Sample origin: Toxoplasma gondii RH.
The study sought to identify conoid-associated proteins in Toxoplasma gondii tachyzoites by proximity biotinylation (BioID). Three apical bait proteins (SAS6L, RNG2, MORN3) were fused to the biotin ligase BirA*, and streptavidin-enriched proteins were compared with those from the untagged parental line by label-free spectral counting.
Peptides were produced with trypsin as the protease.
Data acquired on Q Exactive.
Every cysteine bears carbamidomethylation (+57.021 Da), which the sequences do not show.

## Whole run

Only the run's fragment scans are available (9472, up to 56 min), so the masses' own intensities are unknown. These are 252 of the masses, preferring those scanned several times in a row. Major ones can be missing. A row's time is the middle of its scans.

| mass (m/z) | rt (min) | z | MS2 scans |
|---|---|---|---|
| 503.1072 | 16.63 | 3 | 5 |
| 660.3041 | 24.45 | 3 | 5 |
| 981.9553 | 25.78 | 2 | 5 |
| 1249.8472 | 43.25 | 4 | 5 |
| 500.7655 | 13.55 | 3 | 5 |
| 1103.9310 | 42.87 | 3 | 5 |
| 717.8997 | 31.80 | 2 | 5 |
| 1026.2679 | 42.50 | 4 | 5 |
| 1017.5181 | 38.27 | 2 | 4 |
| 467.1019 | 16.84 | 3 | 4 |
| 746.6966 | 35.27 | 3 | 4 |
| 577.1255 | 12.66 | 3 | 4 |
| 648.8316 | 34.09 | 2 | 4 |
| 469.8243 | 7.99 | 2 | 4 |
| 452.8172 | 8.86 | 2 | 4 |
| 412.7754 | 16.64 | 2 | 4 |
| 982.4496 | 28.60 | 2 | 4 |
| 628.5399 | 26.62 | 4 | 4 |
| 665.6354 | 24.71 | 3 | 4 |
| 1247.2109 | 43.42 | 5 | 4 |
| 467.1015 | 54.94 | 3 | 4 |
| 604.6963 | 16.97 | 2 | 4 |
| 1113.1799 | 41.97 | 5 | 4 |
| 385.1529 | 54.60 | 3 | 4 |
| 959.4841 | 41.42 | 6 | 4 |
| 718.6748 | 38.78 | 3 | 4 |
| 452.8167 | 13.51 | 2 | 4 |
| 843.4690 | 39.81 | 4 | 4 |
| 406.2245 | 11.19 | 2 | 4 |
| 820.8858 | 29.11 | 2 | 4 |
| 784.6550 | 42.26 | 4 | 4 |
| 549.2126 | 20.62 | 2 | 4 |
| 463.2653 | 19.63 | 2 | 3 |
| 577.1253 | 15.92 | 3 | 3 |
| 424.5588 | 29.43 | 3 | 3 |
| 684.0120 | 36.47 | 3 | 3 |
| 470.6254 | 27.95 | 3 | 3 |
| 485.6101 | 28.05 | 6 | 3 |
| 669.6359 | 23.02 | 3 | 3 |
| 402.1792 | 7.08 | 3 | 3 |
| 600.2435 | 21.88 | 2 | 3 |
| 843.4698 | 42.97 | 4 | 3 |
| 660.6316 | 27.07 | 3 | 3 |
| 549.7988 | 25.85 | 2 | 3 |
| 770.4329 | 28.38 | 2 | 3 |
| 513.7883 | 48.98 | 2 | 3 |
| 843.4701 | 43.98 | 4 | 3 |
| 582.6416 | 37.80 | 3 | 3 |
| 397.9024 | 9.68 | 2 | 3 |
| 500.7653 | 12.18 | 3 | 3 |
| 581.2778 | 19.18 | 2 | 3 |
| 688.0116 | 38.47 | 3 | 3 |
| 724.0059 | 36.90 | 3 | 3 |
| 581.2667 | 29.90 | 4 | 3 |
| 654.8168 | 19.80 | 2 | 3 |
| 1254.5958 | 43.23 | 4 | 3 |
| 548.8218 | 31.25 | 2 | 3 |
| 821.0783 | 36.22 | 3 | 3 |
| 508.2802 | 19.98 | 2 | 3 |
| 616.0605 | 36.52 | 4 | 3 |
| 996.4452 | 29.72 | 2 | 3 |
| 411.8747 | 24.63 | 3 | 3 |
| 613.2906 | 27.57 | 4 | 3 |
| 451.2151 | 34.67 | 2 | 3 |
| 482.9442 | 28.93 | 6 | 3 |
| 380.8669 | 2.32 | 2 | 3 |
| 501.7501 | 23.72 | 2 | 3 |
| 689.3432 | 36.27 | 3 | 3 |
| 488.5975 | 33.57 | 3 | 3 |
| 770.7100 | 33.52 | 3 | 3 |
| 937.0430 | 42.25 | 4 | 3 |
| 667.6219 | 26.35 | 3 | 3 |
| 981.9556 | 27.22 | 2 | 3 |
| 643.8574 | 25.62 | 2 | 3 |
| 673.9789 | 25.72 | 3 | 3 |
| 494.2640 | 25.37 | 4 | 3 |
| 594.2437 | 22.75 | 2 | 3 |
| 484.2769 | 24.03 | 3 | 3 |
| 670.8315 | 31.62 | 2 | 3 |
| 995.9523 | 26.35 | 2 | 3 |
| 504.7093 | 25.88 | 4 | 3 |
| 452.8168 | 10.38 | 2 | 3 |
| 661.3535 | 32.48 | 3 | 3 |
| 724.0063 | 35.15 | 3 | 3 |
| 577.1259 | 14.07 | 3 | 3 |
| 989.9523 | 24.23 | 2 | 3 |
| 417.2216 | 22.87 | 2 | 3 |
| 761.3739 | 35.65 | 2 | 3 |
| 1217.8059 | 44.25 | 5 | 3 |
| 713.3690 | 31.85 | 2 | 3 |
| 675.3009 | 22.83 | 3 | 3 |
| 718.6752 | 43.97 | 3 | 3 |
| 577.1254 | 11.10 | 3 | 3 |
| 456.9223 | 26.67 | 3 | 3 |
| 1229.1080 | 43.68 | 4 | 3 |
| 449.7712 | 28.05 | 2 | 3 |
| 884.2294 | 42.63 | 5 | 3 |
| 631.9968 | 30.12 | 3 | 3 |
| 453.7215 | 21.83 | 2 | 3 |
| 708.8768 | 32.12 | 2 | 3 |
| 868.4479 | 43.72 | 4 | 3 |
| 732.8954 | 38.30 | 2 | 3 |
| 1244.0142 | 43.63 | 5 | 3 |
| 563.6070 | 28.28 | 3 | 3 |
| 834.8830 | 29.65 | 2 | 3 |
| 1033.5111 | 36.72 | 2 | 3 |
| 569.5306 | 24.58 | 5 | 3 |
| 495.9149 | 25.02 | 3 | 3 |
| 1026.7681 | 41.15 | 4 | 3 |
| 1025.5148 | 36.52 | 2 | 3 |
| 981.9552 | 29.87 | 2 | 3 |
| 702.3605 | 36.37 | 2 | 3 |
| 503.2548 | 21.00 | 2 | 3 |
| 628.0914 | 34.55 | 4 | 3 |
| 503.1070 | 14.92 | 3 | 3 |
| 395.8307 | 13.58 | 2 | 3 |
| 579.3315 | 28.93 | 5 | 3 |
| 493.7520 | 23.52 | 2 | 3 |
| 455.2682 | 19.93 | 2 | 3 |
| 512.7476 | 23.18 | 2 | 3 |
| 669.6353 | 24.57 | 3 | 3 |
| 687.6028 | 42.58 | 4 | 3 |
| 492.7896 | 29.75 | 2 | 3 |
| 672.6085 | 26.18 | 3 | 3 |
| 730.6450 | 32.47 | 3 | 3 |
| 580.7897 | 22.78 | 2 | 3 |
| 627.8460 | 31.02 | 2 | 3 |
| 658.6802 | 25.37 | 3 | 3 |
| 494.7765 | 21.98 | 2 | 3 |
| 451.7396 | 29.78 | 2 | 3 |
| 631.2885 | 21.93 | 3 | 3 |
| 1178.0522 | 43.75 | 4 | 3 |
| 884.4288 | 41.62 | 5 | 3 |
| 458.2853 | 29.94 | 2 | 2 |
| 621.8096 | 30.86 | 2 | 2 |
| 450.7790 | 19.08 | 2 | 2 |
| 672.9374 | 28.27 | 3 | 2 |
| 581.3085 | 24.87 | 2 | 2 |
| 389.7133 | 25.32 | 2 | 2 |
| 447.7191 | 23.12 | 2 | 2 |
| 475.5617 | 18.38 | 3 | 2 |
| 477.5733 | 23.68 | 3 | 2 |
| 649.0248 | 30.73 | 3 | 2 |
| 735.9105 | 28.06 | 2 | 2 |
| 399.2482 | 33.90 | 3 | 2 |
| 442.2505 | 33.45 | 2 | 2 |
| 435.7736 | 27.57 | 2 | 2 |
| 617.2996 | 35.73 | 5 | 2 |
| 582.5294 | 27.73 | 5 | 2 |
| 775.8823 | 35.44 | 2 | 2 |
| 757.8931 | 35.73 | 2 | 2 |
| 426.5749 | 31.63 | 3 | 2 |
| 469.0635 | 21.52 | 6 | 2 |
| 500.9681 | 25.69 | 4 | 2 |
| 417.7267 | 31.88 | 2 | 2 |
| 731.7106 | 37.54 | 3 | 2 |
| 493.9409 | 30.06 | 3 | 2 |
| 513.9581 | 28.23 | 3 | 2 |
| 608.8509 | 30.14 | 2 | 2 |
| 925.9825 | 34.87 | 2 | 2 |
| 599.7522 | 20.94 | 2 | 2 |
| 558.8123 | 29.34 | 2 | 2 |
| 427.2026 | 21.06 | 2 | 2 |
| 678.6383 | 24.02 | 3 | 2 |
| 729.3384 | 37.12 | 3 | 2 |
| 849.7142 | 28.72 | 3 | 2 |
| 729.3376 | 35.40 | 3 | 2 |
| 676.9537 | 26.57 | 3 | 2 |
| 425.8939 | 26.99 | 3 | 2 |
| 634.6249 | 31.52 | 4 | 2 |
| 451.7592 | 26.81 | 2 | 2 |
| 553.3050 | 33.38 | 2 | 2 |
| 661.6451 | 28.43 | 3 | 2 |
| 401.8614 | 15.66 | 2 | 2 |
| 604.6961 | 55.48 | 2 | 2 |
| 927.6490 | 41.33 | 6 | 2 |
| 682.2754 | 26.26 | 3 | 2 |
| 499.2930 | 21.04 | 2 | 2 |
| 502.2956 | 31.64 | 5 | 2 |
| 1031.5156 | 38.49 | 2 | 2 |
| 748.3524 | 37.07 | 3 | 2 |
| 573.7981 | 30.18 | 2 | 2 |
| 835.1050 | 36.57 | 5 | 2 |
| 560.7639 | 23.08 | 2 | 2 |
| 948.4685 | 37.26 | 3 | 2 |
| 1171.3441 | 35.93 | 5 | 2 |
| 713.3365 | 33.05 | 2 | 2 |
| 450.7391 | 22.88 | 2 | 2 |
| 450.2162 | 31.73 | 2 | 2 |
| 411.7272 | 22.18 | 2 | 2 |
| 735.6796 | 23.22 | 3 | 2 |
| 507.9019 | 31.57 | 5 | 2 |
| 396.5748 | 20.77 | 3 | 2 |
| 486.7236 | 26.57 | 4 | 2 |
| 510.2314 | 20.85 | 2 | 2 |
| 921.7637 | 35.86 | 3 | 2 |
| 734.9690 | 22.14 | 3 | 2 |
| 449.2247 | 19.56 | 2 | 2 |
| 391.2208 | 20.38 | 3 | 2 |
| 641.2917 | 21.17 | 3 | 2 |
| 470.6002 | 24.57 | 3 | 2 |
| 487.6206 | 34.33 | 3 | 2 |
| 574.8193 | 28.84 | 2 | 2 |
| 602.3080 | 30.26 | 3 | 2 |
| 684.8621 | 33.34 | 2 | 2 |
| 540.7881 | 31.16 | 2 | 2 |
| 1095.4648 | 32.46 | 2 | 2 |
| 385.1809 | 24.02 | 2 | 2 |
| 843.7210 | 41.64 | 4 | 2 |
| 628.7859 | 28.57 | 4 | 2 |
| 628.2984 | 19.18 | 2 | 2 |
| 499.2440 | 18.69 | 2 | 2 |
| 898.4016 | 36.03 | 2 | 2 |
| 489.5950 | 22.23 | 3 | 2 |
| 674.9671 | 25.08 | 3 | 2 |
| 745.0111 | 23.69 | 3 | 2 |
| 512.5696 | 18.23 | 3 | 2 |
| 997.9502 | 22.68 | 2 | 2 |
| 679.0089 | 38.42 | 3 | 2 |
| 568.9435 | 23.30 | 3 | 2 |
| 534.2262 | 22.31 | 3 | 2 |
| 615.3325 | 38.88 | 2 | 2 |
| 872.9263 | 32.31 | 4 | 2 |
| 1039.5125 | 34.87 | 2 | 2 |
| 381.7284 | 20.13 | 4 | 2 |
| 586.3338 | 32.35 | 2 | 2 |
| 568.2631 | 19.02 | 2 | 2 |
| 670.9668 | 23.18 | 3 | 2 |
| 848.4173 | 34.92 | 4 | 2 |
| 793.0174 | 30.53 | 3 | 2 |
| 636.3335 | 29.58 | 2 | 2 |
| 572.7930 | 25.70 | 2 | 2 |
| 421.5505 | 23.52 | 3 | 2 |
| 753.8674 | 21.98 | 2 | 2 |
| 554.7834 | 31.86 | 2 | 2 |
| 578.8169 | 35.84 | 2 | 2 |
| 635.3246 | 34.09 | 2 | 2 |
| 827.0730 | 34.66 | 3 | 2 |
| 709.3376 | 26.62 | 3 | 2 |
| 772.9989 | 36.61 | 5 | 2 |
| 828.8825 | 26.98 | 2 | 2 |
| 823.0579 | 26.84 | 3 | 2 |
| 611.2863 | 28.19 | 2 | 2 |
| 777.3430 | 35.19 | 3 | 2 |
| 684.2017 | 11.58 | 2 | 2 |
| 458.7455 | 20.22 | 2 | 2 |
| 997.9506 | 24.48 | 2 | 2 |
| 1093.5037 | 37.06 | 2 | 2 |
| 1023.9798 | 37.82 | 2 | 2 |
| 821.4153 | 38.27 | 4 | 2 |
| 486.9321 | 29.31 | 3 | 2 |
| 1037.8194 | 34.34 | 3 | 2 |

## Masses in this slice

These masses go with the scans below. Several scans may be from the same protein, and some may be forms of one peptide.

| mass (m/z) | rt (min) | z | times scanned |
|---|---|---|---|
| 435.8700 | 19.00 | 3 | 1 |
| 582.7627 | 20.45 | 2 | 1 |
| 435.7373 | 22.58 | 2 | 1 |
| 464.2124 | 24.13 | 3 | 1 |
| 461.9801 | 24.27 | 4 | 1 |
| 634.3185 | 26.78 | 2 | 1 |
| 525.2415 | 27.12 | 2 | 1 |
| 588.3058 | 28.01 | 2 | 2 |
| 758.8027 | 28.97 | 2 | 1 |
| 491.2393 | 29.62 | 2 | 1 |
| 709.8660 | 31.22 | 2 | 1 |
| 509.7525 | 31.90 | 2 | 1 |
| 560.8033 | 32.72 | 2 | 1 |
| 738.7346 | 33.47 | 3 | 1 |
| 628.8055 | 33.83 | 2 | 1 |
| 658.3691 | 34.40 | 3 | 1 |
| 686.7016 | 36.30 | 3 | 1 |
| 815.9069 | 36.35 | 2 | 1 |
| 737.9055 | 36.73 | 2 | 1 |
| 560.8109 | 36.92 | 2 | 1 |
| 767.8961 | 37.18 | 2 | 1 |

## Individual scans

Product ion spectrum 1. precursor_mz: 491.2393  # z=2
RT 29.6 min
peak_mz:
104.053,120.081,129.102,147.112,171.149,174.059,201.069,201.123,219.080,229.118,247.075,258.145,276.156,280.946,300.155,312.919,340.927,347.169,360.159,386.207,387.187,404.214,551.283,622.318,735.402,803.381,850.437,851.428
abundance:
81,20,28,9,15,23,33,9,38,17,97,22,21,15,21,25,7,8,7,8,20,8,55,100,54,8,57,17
Peak identities: y1 at 147.112, y2 at 276.156, y3 at 404.214, y4 at 551.283, y5 at 622.318, y6 at 735.402, y7 at 850.437, b2 at 247.075, b3 at 360.159, y1-H2O at 129.102, y2-H2O at 258.145, y3-H2O at 386.207, y3-NH3 at 387.187, a2 at 219.080, DI-CO internal at 201.123, DI internal at 229.118, DIA internal at 300.155, AFQ internal at 347.169, immonium M at 104.053, immonium F at 120.081
Top hit: MDIAFQEK 99%
Source protein: Alveolin domain containing intermediate filament IMC10 (BN1205_025290, B6KJB9)

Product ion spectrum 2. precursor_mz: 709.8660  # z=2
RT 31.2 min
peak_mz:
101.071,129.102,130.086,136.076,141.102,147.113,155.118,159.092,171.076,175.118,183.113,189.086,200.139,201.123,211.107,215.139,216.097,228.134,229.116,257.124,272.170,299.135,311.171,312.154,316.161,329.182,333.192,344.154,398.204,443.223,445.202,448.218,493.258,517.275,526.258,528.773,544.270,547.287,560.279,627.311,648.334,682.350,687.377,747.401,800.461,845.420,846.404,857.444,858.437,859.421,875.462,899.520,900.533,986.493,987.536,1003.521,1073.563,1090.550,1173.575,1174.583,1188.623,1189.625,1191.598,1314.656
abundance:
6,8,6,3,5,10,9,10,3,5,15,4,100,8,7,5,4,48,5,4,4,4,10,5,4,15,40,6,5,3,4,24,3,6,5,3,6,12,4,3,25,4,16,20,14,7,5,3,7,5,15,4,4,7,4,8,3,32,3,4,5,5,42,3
Peak identities: y1 at 147.113, y2 at 333.192, y3 at 448.218, y4 at 547.287, y5 at 648.334, y6 at 747.401, y7 at 875.462, y8 at 1003.521, y9 at 1090.550, y10 at 1191.598, b2 at 228.134, b3 at 329.182, b5 at 544.270, y1-H2O at 129.102, y1-NH3 at 130.086, y2-NH3 at 316.161, y7-H2O at 857.444, y7-NH3 at 858.437, y8-NH3 at 986.493, y8-H2O^2 at 493.258, b2-NH3 at 211.107, b3-H2O at 311.171, b3-NH3 at 312.154, b4-H2O at 398.204, b5-H2O at 526.258, a2 at 200.139, TS-H2O internal at 171.076, VT-H2O internal at 183.113, TS internal at 189.086, VT internal at 201.123, LT internal at 215.139, SQ internal at 216.097, QQ internal at 257.124, SQQ internal at 344.154, SQQV internal at 443.223, TSQQ internal at 445.202, immonium Q at 101.071, immonium W at 159.092
Top hit: NLTSQQVTVDWK 99%
Source protein: Uncharacterized protein (BN1205_063940, A0A125YNS9)

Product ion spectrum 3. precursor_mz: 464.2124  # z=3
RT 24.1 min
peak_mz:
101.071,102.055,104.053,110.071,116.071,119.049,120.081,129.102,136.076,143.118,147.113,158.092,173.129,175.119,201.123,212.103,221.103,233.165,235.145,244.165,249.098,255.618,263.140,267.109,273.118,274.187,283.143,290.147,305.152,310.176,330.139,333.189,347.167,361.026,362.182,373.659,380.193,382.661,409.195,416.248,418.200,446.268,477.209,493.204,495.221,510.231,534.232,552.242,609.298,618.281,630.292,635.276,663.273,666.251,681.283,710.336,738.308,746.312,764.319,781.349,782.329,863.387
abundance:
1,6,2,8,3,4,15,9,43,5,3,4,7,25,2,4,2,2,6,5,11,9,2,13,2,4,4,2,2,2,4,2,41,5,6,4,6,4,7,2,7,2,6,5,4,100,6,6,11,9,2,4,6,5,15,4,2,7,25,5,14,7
Peak identities: y1 at 175.119, y2 at 290.147, y3 at 347.167, y4 at 510.231, y4^2 at 255.618, y5 at 609.298, y5^2 at 305.152, b2 at 267.109, b3 at 380.193, b4 at 495.221, b5 at 552.242, b6 at 681.283, b7 at 782.329, y1-NH3 at 158.092, y2-NH3 at 273.118, y3-NH3 at 330.139, y4-NH3 at 493.204, b2-H2O at 249.098, b3-H2O at 362.182, b4-H2O at 477.209, b5-H2O at 534.232, b6-H2O at 663.273, b7-H2O at 764.319, b7-H2O^2 at 382.661, b8-H2O at 863.387, a1 at 102.055, TV-CO internal at 173.129, TV internal at 201.123, VY-CO internal at 235.145, VY internal at 263.140, immonium H at 110.071, immonium Y at 136.076
Top hit: EHLDGETVYGDR 99%
Source protein: NADH:ubiquinone reductase (non-electrogenic) (BN1205_039320, A0A0F7UUH3)

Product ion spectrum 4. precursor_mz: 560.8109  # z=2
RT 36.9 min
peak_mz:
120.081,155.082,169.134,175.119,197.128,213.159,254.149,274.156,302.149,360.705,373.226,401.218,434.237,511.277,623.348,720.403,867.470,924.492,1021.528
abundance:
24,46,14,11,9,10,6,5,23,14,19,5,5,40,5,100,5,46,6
Peak identities: y1 at 175.119, y5 at 623.348, y6 at 720.403, y6^2 at 360.705, y7 at 867.470, y7^2 at 434.237, y8 at 924.492, y9^2 at 511.277, b2 at 197.128, b3 at 254.149, b4 at 401.218, a2 at 169.134, a4 at 373.226, PG internal at 155.082, PGF internal at 302.149, immonium F at 120.081
Top hit: VPGFPSLTFR 99%
Source protein: Uncharacterized protein (BN1205_063940, A0A125YNS9)

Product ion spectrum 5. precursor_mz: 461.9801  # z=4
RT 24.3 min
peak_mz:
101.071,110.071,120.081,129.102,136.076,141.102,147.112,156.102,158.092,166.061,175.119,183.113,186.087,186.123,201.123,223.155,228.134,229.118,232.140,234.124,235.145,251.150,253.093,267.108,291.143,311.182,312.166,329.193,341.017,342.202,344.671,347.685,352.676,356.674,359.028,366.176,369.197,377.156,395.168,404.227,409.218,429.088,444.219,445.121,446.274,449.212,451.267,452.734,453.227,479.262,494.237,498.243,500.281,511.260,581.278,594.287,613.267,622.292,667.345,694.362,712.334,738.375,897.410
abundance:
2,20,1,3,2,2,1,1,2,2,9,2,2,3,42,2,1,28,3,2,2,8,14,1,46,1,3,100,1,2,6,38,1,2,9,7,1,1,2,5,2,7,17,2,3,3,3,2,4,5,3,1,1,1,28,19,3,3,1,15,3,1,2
Peak identities: y1 at 175.119, y2 at 232.140, y3 at 369.197, y4 at 498.243, y5 at 613.267, y6 at 712.334, y6^2 at 356.674, y8 at 897.410, y8^2 at 449.212, b2 at 267.108, b4 at 395.168, b5 at 494.237, b6 at 622.292, y1-NH3 at 158.092, y12-H2O^2 at 667.345, b4-H2O at 377.156, immonium Q at 101.071, immonium H at 110.071
Top hit: EHGAVQINVGQVDEHGR 90%
Source protein: 40S ribosomal protein S21 (BN1205_075000, A0A125YS47)

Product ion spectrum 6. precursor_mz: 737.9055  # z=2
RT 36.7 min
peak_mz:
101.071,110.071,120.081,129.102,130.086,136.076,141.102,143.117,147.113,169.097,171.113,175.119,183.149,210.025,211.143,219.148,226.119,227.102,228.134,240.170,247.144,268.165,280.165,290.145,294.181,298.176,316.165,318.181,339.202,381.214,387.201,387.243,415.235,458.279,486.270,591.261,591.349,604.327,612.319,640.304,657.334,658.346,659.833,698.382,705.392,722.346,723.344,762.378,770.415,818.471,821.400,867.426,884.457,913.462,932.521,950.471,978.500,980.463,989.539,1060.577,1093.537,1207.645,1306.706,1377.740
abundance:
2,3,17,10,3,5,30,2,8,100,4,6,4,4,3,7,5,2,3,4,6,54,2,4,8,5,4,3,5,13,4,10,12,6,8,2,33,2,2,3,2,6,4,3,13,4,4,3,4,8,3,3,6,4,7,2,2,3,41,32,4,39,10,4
Peak identities: y1 at 147.113, y2 at 294.181, y3 at 381.214, y5 at 591.349, y6 at 705.392, y7 at 818.471, y8 at 932.521, y9 at 989.539, y10 at 1060.577, y11 at 1207.645, y11^2 at 604.327, y12 at 1306.706, y13 at 1377.740, b2 at 169.097, b3 at 268.165, b4 at 415.235, b5 at 486.270, b7 at 657.334, b8 at 770.415, b9 at 884.457, y1-H2O at 129.102, y1-NH3 at 130.086, b7-NH3 at 640.304, b9-NH3 at 867.426, a2 at 141.102, a3 at 240.170, a5 at 458.279, AV-CO internal at 143.117, AV internal at 171.113, PI-CO internal at 183.149, PI internal at 211.143, VF-CO internal at 219.148, NL internal at 228.134, VF internal at 247.144, PIS-H2O internal at 280.165, PIS internal at 298.176, AVF internal at 318.181, immonium F at 120.081
Top hit: PAVFAGNLNPISFK 99%
Source protein: Alveolin domain containing intermediate filament IMC10 (BN1205_025290, B6KJB9)

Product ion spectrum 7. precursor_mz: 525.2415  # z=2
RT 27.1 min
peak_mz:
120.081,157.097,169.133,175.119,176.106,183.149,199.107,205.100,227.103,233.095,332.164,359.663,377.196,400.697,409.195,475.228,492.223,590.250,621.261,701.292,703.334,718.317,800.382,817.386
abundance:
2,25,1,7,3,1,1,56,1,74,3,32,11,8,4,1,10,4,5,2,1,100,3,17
Peak identities: y1 at 175.119, y3 at 377.196, y4 at 492.223, y5 at 621.261, y6 at 718.317, y6^2 at 359.663, y7 at 817.386, y7^2 at 409.195, b2 at 233.095, b3 at 332.164, y6-NH3 at 701.292, a2 at 205.100, PE-CO internal at 199.107, PE internal at 227.103
Top hit: TMVPEDAMR 99%
Source protein: Ribosomal protein L27, putative (BN1205_072030, A0A0F7V234)

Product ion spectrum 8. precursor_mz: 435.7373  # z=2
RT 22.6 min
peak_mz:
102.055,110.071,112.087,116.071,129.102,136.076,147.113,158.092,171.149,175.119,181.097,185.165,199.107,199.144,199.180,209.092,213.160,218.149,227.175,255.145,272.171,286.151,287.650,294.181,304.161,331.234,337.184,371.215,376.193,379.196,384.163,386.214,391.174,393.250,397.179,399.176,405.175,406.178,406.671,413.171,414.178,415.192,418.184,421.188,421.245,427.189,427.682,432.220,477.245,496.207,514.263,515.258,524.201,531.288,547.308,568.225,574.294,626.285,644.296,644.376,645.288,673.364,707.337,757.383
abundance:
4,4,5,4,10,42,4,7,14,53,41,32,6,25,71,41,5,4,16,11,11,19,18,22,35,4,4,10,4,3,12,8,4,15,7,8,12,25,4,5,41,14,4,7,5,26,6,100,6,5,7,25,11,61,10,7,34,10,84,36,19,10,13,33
Peak identities: y1 at 175.119, y2 at 272.171, y3 at 386.214, y4 at 515.258, y5 at 644.296, y6 at 757.383, y6^2 at 379.196, b2 at 227.175, y1-NH3 at 158.092, y2-NH3 at 255.145, y5-H2O at 626.285, a2 at 199.180, immonium E at 102.055, immonium R-NH3 at 112.087
Top hit: LLEENPR 99%
Source protein: NADH:ubiquinone reductase (non-electrogenic) (BN1205_039320, A0A0F7UUH3)

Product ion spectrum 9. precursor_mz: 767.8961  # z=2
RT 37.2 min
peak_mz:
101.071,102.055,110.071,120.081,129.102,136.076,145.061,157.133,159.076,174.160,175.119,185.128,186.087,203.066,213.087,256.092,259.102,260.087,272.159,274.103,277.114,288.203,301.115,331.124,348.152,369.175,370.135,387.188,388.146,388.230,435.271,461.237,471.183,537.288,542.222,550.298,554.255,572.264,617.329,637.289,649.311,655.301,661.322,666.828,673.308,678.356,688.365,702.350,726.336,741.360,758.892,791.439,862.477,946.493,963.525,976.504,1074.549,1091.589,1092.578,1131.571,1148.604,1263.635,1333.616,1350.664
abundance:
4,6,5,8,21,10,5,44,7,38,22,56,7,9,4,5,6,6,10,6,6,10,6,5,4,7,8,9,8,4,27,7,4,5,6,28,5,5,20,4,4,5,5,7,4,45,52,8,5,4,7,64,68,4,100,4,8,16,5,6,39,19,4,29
Peak identities: y1 at 175.119, y2 at 288.203, y3 at 435.271, y4 at 550.298, y5 at 678.356, y6 at 791.439, y7 at 862.477, y8 at 963.525, y9 at 1091.589, y10 at 1148.604, y11 at 1263.635, y12 at 1350.664, b2 at 185.128, b3 at 272.159, b4 at 387.188, b6 at 572.264, b7 at 673.308, y8-NH3 at 946.493, y9-NH3 at 1074.549, y9-H2O^2 at 537.288, y10-NH3 at 1131.571, y12-H2O^2 at 666.828, y13-H2O^2 at 702.350, b4-H2O at 369.175, b6-H2O at 554.255, b7-H2O at 655.301, b8-H2O at 726.336, a2 at 157.133, p-H2O^2 at 758.892, AS internal at 159.076, GQ internal at 186.087, SD internal at 203.066, ASD-H2O internal at 256.092, SDG internal at 260.087, ASD internal at 274.103, DGQ internal at 301.115, ASDG internal at 331.124, SDGQ internal at 388.146, immonium Q at 101.071, immonium F at 120.081
Top hit: LASDGQTALQDFLR 99%
Source protein: Uncharacterized protein (BN1205_063940, A0A125YNS9)

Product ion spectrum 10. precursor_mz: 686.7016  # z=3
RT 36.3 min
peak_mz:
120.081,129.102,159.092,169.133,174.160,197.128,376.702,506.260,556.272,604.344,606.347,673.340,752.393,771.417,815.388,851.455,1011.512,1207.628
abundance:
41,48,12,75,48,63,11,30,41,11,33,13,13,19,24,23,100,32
Peak identities: y6 at 815.388, y8 at 1011.512, y8^2 at 506.260, y10 at 1207.628, b5 at 556.272, b7 at 752.393, b8 at 851.455, y1-H2O at 129.102, PV-CO internal at 169.133, PV internal at 197.128
Top hit: LQADQPVVPVPVYQDVYK 90%
Source protein: Alveolin domain containing intermediate filament IMC10 (BN1205_025290, B6KJB9)

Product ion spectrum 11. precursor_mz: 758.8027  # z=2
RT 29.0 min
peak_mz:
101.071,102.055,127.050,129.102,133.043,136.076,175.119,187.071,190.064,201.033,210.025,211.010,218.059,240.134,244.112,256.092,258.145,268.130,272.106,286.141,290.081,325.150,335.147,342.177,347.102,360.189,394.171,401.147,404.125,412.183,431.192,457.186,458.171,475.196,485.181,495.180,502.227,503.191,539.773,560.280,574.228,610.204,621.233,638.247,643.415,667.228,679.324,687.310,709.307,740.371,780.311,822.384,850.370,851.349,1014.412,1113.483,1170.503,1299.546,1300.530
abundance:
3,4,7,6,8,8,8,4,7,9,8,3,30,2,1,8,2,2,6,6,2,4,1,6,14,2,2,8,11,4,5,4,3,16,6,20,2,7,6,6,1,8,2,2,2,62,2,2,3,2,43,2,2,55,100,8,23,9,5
Peak identities: y1 at 175.119, y2 at 335.147, y3 at 495.180, y4 at 610.204, y5 at 667.228, y6 at 780.311, y7 at 851.349, y8 at 1014.412, y9 at 1113.483, y10 at 1170.503, y11 at 1299.546, b2 at 218.059, b3 at 347.102, b4 at 404.125, b5 at 503.191, b8 at 850.370, b5-H2O at 485.181, a2 at 190.064, a5 at 475.196, a8 at 822.384, EG internal at 187.071, EGV-H2O internal at 268.130, EGV internal at 286.141, CE internal at 290.081, immonium E at 102.055, immonium C(cam) at 133.043, immonium Y at 136.076
Top hit: GCEGVYALGDCCR 99%
Source protein: NADH:ubiquinone reductase (non-electrogenic) (BN1205_039320, A0A0F7UUH3)

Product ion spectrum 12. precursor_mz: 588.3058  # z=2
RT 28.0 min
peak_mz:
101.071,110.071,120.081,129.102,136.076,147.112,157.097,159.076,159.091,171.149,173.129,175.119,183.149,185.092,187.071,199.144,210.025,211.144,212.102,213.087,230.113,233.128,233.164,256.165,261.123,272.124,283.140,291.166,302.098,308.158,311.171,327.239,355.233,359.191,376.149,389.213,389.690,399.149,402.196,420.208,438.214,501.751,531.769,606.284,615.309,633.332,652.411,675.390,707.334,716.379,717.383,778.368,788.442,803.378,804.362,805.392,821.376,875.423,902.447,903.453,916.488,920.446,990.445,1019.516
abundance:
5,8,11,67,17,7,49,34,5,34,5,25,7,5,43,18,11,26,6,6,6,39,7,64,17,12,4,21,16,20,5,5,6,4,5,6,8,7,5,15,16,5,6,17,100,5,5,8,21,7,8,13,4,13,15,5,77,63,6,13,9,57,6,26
Peak identities: y1 at 147.112, y3 at 291.166, y4 at 420.208, y5 at 606.284, y6 at 707.334, y7 at 821.376, y8 at 920.446, y9 at 1019.516, b2 at 157.097, b3 at 256.165, b4 at 355.233, y4-H2O at 402.196, y9-NH3^2 at 501.751, a2 at 129.102, a4 at 327.239, VV-CO internal at 171.149, VV internal at 199.144, immonium W at 159.091
Top hit: GVVVNTWEGSK 99%
Source protein: Ribosomal protein L27, putative (BN1205_072030, A0A0F7V234)
Looks chimeric with: DADPYPEVDR (2+), giving y1 at 175.119, b2 at 187.071, b3 at 302.098, y3 at 389.213, b4 at 399.149, y5 at 615.309, y6 at 778.368, y7 at 875.423, y8 at 990.445

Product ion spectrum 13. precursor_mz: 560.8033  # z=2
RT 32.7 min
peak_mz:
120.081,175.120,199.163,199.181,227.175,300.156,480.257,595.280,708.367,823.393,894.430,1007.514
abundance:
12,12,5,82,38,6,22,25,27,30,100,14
Peak identities: y1 at 175.120, y4 at 480.257, y5 at 595.280, y6 at 708.367, y7 at 823.393, y8 at 894.430, y9 at 1007.514, b2 at 227.175, a2 at 199.181, LAD internal at 300.156
Top hit: LLADIDAAYR 99%
Source protein: NADH:ubiquinone reductase (non-electrogenic) (BN1205_039320, A0A0F7UUH3)

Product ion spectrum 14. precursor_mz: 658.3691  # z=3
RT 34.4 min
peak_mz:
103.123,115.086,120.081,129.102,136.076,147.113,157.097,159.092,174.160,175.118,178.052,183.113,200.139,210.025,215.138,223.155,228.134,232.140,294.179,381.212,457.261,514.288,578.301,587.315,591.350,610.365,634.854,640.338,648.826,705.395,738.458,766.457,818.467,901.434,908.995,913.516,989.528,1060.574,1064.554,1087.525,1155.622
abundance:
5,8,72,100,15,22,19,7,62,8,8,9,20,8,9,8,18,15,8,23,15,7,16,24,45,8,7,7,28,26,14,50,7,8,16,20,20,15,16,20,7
Against scan 6, this peptide measures about 498.29 Da heavier. Recurring here: that scan's y1, y2, y3, y5, y6, y7, y9 and y10. Moved by the same mass: that scan's b3 to 766.457 (b8 here), b4 to 913.516 (b9 here), b7 to 1155.622 (b12 here).
Peak identities: y1 at 147.113, y2 at 294.179, y3 at 381.212, y5 at 591.350, y6 at 705.395, y7 at 818.467, y9 at 989.528, y10 at 1060.574, y17^2 at 908.995, b2 at 157.097, b8 at 766.457, b9 at 913.516, b9^2 at 457.261, b12 at 1155.622, b13^2 at 634.854, a2 at 129.102, a8 at 738.458, NL-CO internal at 200.139, NL internal at 228.134, immonium F at 120.081
Top hit: GVVSRPAVFAGNLNPISFK 99%
Source protein: Alveolin domain containing intermediate filament IMC10 (BN1205_025290, B6KJB9)

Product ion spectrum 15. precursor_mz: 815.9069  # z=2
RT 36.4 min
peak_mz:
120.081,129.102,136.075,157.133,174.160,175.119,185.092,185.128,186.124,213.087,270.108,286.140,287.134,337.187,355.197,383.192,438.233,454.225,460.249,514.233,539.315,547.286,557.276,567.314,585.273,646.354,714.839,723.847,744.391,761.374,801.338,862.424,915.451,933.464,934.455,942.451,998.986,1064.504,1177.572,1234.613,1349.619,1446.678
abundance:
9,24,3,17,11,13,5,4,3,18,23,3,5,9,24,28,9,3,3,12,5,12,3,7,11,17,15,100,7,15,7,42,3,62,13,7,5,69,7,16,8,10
Peak identities: y1 at 175.119, y4 at 460.249, y5 at 547.286, y6 at 646.354, y7 at 761.374, y8 at 862.424, y9 at 933.464, y10 at 1064.504, y11 at 1177.572, y12 at 1234.613, y13 at 1349.619, y14 at 1446.678, y14^2 at 723.847, b2 at 185.128, b5 at 454.225, b6 at 567.314, y9-H2O at 915.451, y14-H2O^2 at 714.839, a2 at 157.133, a6 at 539.315, PD-CO internal at 185.092, PD internal at 213.087, PDG internal at 270.108, DGL internal at 286.140, LPDG internal at 383.192, PDGLM internal at 514.233, PDGLMA internal at 585.273
Top hit: ALPDGLMATDVSGLDR 99%
Source protein: Alveolin domain containing intermediate filament IMC10 (BN1205_025290, B6KJB9)

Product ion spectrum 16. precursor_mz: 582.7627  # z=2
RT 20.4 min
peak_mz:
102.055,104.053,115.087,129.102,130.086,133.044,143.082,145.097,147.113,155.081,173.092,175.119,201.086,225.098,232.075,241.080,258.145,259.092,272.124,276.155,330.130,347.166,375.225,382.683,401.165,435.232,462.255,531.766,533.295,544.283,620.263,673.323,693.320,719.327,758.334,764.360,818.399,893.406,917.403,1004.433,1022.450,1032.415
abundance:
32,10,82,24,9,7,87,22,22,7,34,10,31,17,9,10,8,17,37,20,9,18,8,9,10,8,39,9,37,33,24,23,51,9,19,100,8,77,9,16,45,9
Peak identities: y1 at 147.113, y2 at 276.155, y3 at 375.225, y4 at 462.255, y5 at 533.295, y6 at 693.320, y6^2 at 347.166, y7 at 764.360, y7^2 at 382.683, y8 at 893.406, y9 at 1022.450, b2 at 143.082, b3 at 272.124, b4 at 401.165, y1-H2O at 129.102, y1-NH3 at 130.086, y2-H2O at 258.145, y9-H2O at 1004.433, a2 at 115.087, AE-CO internal at 173.092, AE internal at 201.086, AC internal at 232.075, EE-H2O internal at 241.080, EE internal at 259.092, AEE internal at 330.130, immonium E at 102.055, immonium C(cam) at 133.044
Top hit: AAEEACASVEK 99%
Source protein: Glycerate kinase (BN1205_103860, V4ZCI9)

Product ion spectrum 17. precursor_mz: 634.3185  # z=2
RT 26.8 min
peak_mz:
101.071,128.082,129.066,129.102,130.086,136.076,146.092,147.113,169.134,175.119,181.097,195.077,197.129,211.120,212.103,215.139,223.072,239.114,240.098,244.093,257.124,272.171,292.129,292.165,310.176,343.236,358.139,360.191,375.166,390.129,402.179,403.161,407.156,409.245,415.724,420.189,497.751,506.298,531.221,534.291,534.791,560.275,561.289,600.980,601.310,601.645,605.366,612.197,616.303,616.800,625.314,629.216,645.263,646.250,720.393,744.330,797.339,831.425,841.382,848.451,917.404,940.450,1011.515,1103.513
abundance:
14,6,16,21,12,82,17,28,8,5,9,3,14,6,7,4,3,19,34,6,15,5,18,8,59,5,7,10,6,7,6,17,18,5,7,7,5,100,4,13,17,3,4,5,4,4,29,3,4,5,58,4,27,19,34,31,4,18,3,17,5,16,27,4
Peak identities: y1 at 147.113, y2 at 310.176, y3 at 409.245, y4 at 506.298, y5 at 605.366, y6 at 720.393, y7 at 848.451, y8 at 1011.515, b2 at 257.124, b3 at 420.189, y1-H2O at 129.102, y1-NH3 at 130.086, y2-H2O at 292.165, y7-NH3 at 831.425, y7-H2O^2 at 415.724, y8-NH3^2 at 497.751, y9-H2O^2 at 561.289, b2-H2O at 239.114, b2-NH3 at 240.098, b3-H2O at 402.179, b3-NH3 at 403.161, b4-NH3 at 531.221, b5-H2O at 645.263, b5-NH3 at 646.250, b6-H2O at 744.330, b7-H2O at 841.382, b8-H2O at 940.450, b9-H2O at 1103.513, a1 at 101.071, p-H2O^2 at 625.314, VP-CO internal at 169.134, VP internal at 197.129, QD internal at 244.093, QY internal at 292.129, PVY internal at 360.191, YQD internal at 407.156, immonium Y at 136.076
Top hit: QQYQDVPVYK 99%
Source protein: Alveolin domain containing intermediate filament IMC10 (BN1205_025290, B6KJB9)

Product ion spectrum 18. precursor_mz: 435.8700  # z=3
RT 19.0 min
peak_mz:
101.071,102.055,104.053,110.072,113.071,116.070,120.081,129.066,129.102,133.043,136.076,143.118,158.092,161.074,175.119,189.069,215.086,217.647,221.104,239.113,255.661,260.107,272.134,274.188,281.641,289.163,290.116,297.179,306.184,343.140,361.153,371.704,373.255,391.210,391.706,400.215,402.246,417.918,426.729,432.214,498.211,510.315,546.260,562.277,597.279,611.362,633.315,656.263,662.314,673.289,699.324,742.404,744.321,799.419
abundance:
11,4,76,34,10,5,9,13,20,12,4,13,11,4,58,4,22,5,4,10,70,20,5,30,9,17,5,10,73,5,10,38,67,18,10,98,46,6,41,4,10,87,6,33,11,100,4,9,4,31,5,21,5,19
Peak identities: y1 at 175.119, y2 at 289.163, y3 at 402.246, y4 at 562.277, y4^2 at 281.641, y5 at 633.315, b6 at 673.289, b7 at 744.321, y1-NH3 at 158.092, y2-NH3 at 272.134, b6-NH3 at 656.263, a1 at 101.071, immonium E at 102.055, immonium C(cam) at 133.043
Top hit: QRGESDACLNR 99%
Source protein: 40S ribosomal protein S21 (BN1205_075000, A0A125YS47)

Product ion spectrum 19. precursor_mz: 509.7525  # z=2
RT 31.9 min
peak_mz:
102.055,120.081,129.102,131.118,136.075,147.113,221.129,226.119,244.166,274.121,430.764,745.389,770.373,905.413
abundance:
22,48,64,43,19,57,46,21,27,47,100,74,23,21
Peak identities: y1 at 147.113, y2 at 244.166, y6 at 745.389, y7 at 905.413, b2 at 274.121, y1-H2O at 129.102
Top hit: LCVTDWPK 99%
Source protein: Glycerate kinase (BN1205_103860, V4ZCI9)

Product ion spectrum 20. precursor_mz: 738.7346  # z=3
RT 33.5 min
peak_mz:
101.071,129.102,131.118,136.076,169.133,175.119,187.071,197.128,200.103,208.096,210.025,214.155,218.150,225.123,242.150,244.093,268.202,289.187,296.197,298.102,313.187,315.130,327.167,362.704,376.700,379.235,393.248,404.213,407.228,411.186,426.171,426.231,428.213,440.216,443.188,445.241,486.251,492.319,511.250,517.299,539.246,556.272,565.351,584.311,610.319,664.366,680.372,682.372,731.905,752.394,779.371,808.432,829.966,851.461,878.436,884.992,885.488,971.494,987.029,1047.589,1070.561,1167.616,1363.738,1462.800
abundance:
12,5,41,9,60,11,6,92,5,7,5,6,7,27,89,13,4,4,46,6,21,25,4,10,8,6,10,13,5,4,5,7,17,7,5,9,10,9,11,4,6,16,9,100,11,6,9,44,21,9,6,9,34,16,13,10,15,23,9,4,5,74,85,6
Relative to scan 10, this peptide measures about 156.10 Da heavier. Shared peaks include that scan's b5, b7 and b8. Moved by the same mass, divided by the ion's charge: scan 10's y6 to 971.494 (y7 here), y8 to 1167.616 (y9 here), y8^2 to 584.311 (y9^2 here), y10 to 1363.738 (y11 here).
Peak identities: y1 at 175.119, y4 at 565.351, y5 at 680.372, y6 at 808.432, y7 at 971.494, y7^2 at 486.251, y8 at 1070.561, y9 at 1167.616, y9^2 at 584.311, y11 at 1363.738, y11^2 at 682.372, y12 at 1462.800, y12^2 at 731.905, y14^2 at 829.966, y17^2 at 987.029, b2 at 242.150, b3 at 313.187, b4 at 428.213, b5 at 556.272, b7 at 752.394, b8 at 851.461, b10 at 1047.589, y15-H2O^2 at 884.992, y15-NH3^2 at 885.488, b2-NH3 at 225.123, b4-NH3 at 411.186, b5-NH3 at 539.246, a2 at 214.155, PV-CO internal at 169.133, AD internal at 187.071, PV internal at 197.128, QA internal at 200.103, DQ internal at 244.093, PVV internal at 296.197, QAD internal at 315.130, PVVP internal at 393.248, DQPV internal at 440.216, QADQ internal at 443.188, PVVPV internal at 492.319, immonium Q at 101.071, immonium Y at 136.076
Top hit: LQADQPVVPVPVYQDVYKR 99%
Source protein: Alveolin domain containing intermediate filament IMC10 (BN1205_025290, B6KJB9)

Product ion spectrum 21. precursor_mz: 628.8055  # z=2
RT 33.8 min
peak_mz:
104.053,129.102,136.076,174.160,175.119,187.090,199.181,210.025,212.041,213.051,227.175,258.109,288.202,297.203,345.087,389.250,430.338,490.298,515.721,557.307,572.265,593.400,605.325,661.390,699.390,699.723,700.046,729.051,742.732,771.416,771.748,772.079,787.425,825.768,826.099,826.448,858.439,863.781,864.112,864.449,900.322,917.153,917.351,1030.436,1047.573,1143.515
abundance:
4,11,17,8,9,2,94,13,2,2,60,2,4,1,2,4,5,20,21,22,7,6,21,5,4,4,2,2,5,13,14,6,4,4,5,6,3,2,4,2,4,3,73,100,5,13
Peak identities: -
Top hit: unknown

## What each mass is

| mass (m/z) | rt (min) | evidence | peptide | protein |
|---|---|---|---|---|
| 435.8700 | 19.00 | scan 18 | QRGESDACLNR | 40S ribosomal protein S21 (A0A125YS47) |
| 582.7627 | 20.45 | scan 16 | AAEEACASVEK | Glycerate kinase (V4ZCI9) |
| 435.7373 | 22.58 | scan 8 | LLEENPR | NADH:ubiquinone reductase (non-electrogenic) (A0A0F7UUH3) |
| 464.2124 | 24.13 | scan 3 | EHLDGETVYGDR | NADH:ubiquinone reductase (non-electrogenic) (A0A0F7UUH3) |
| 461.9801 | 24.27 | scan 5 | EHGAVQINVGQVDEHGR | 40S ribosomal protein S21 (A0A125YS47) |
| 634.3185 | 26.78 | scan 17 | QQYQDVPVYK | Alveolin domain containing intermediate filament IMC10 (B6KJB9) |
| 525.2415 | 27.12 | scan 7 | TMVPEDAMR | Ribosomal protein L27, putative (A0A0F7V234) |
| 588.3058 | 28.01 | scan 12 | GVVVNTWEGSK | Ribosomal protein L27, putative (A0A0F7V234) |
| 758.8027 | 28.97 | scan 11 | GCEGVYALGDCCR | NADH:ubiquinone reductase (non-electrogenic) (A0A0F7UUH3) |
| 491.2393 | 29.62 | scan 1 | MDIAFQEK | Alveolin domain containing intermediate filament IMC10 (B6KJB9) |
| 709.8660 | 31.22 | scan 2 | NLTSQQVTVDWK | Uncharacterized protein (A0A125YNS9) |
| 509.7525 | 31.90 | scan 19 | LCVTDWPK | Glycerate kinase (V4ZCI9) |
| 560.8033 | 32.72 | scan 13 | LLADIDAAYR | NADH:ubiquinone reductase (non-electrogenic) (A0A0F7UUH3) |
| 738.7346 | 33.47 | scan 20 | LQADQPVVPVPVYQDVYKR | Alveolin domain containing intermediate filament IMC10 (B6KJB9) |
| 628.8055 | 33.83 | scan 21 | unlabelled | - |
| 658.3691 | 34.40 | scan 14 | GVVSRPAVFAGNLNPISFK | Alveolin domain containing intermediate filament IMC10 (B6KJB9) |
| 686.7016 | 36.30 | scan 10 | LQADQPVVPVPVYQDVYK | Alveolin domain containing intermediate filament IMC10 (B6KJB9) |
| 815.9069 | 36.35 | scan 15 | ALPDGLMATDVSGLDR | Alveolin domain containing intermediate filament IMC10 (B6KJB9) |
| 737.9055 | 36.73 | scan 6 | PAVFAGNLNPISFK | Alveolin domain containing intermediate filament IMC10 (B6KJB9) |
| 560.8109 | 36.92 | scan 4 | VPGFPSLTFR | Uncharacterized protein (A0A125YNS9) |
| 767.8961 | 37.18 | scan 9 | LASDGQTALQDFLR | Uncharacterized protein (A0A125YNS9) |

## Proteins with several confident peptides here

- Scans 1, 6, 10, 14, 15, 17 and 20: 7 peptides of Alveolin domain containing intermediate filament IMC10 (BN1205_025290, B6KJB9). These scans cover residues 33-51, 82-89, 184-193, 428-446 and 469-484 of its 560 residues.
- Scans 2, 4 and 9: 3 peptides of Uncharacterized protein (BN1205_063940, A0A125YNS9). These scans cover residues 3-12, 56-69 and 72-83 of its 93 residues.
- Scans 3, 8, 11 and 13: 4 peptides of NADH:ubiquinone reductase (non-electrogenic) (BN1205_039320, A0A0F7UUH3). These scans cover residues 327-333, 413-425, 491-500 and 605-616 of its 618 residues.
- Scans 5 and 18: 2 peptides of 40S ribosomal protein S21 (BN1205_075000, A0A125YS47). These scans cover residues 28-44 and 60-70 of its 82 residues.
- Scans 7 and 12: 2 peptides of Ribosomal protein L27, putative (BN1205_072030, A0A0F7V234). These scans cover residues 23-33 and 94-102 of its 146 residues.
- Scans 16 and 19: 2 peptides of Glycerate kinase (BN1205_103860, V4ZCI9). These scans cover residues 208-215 and 305-315 of its 360 residues.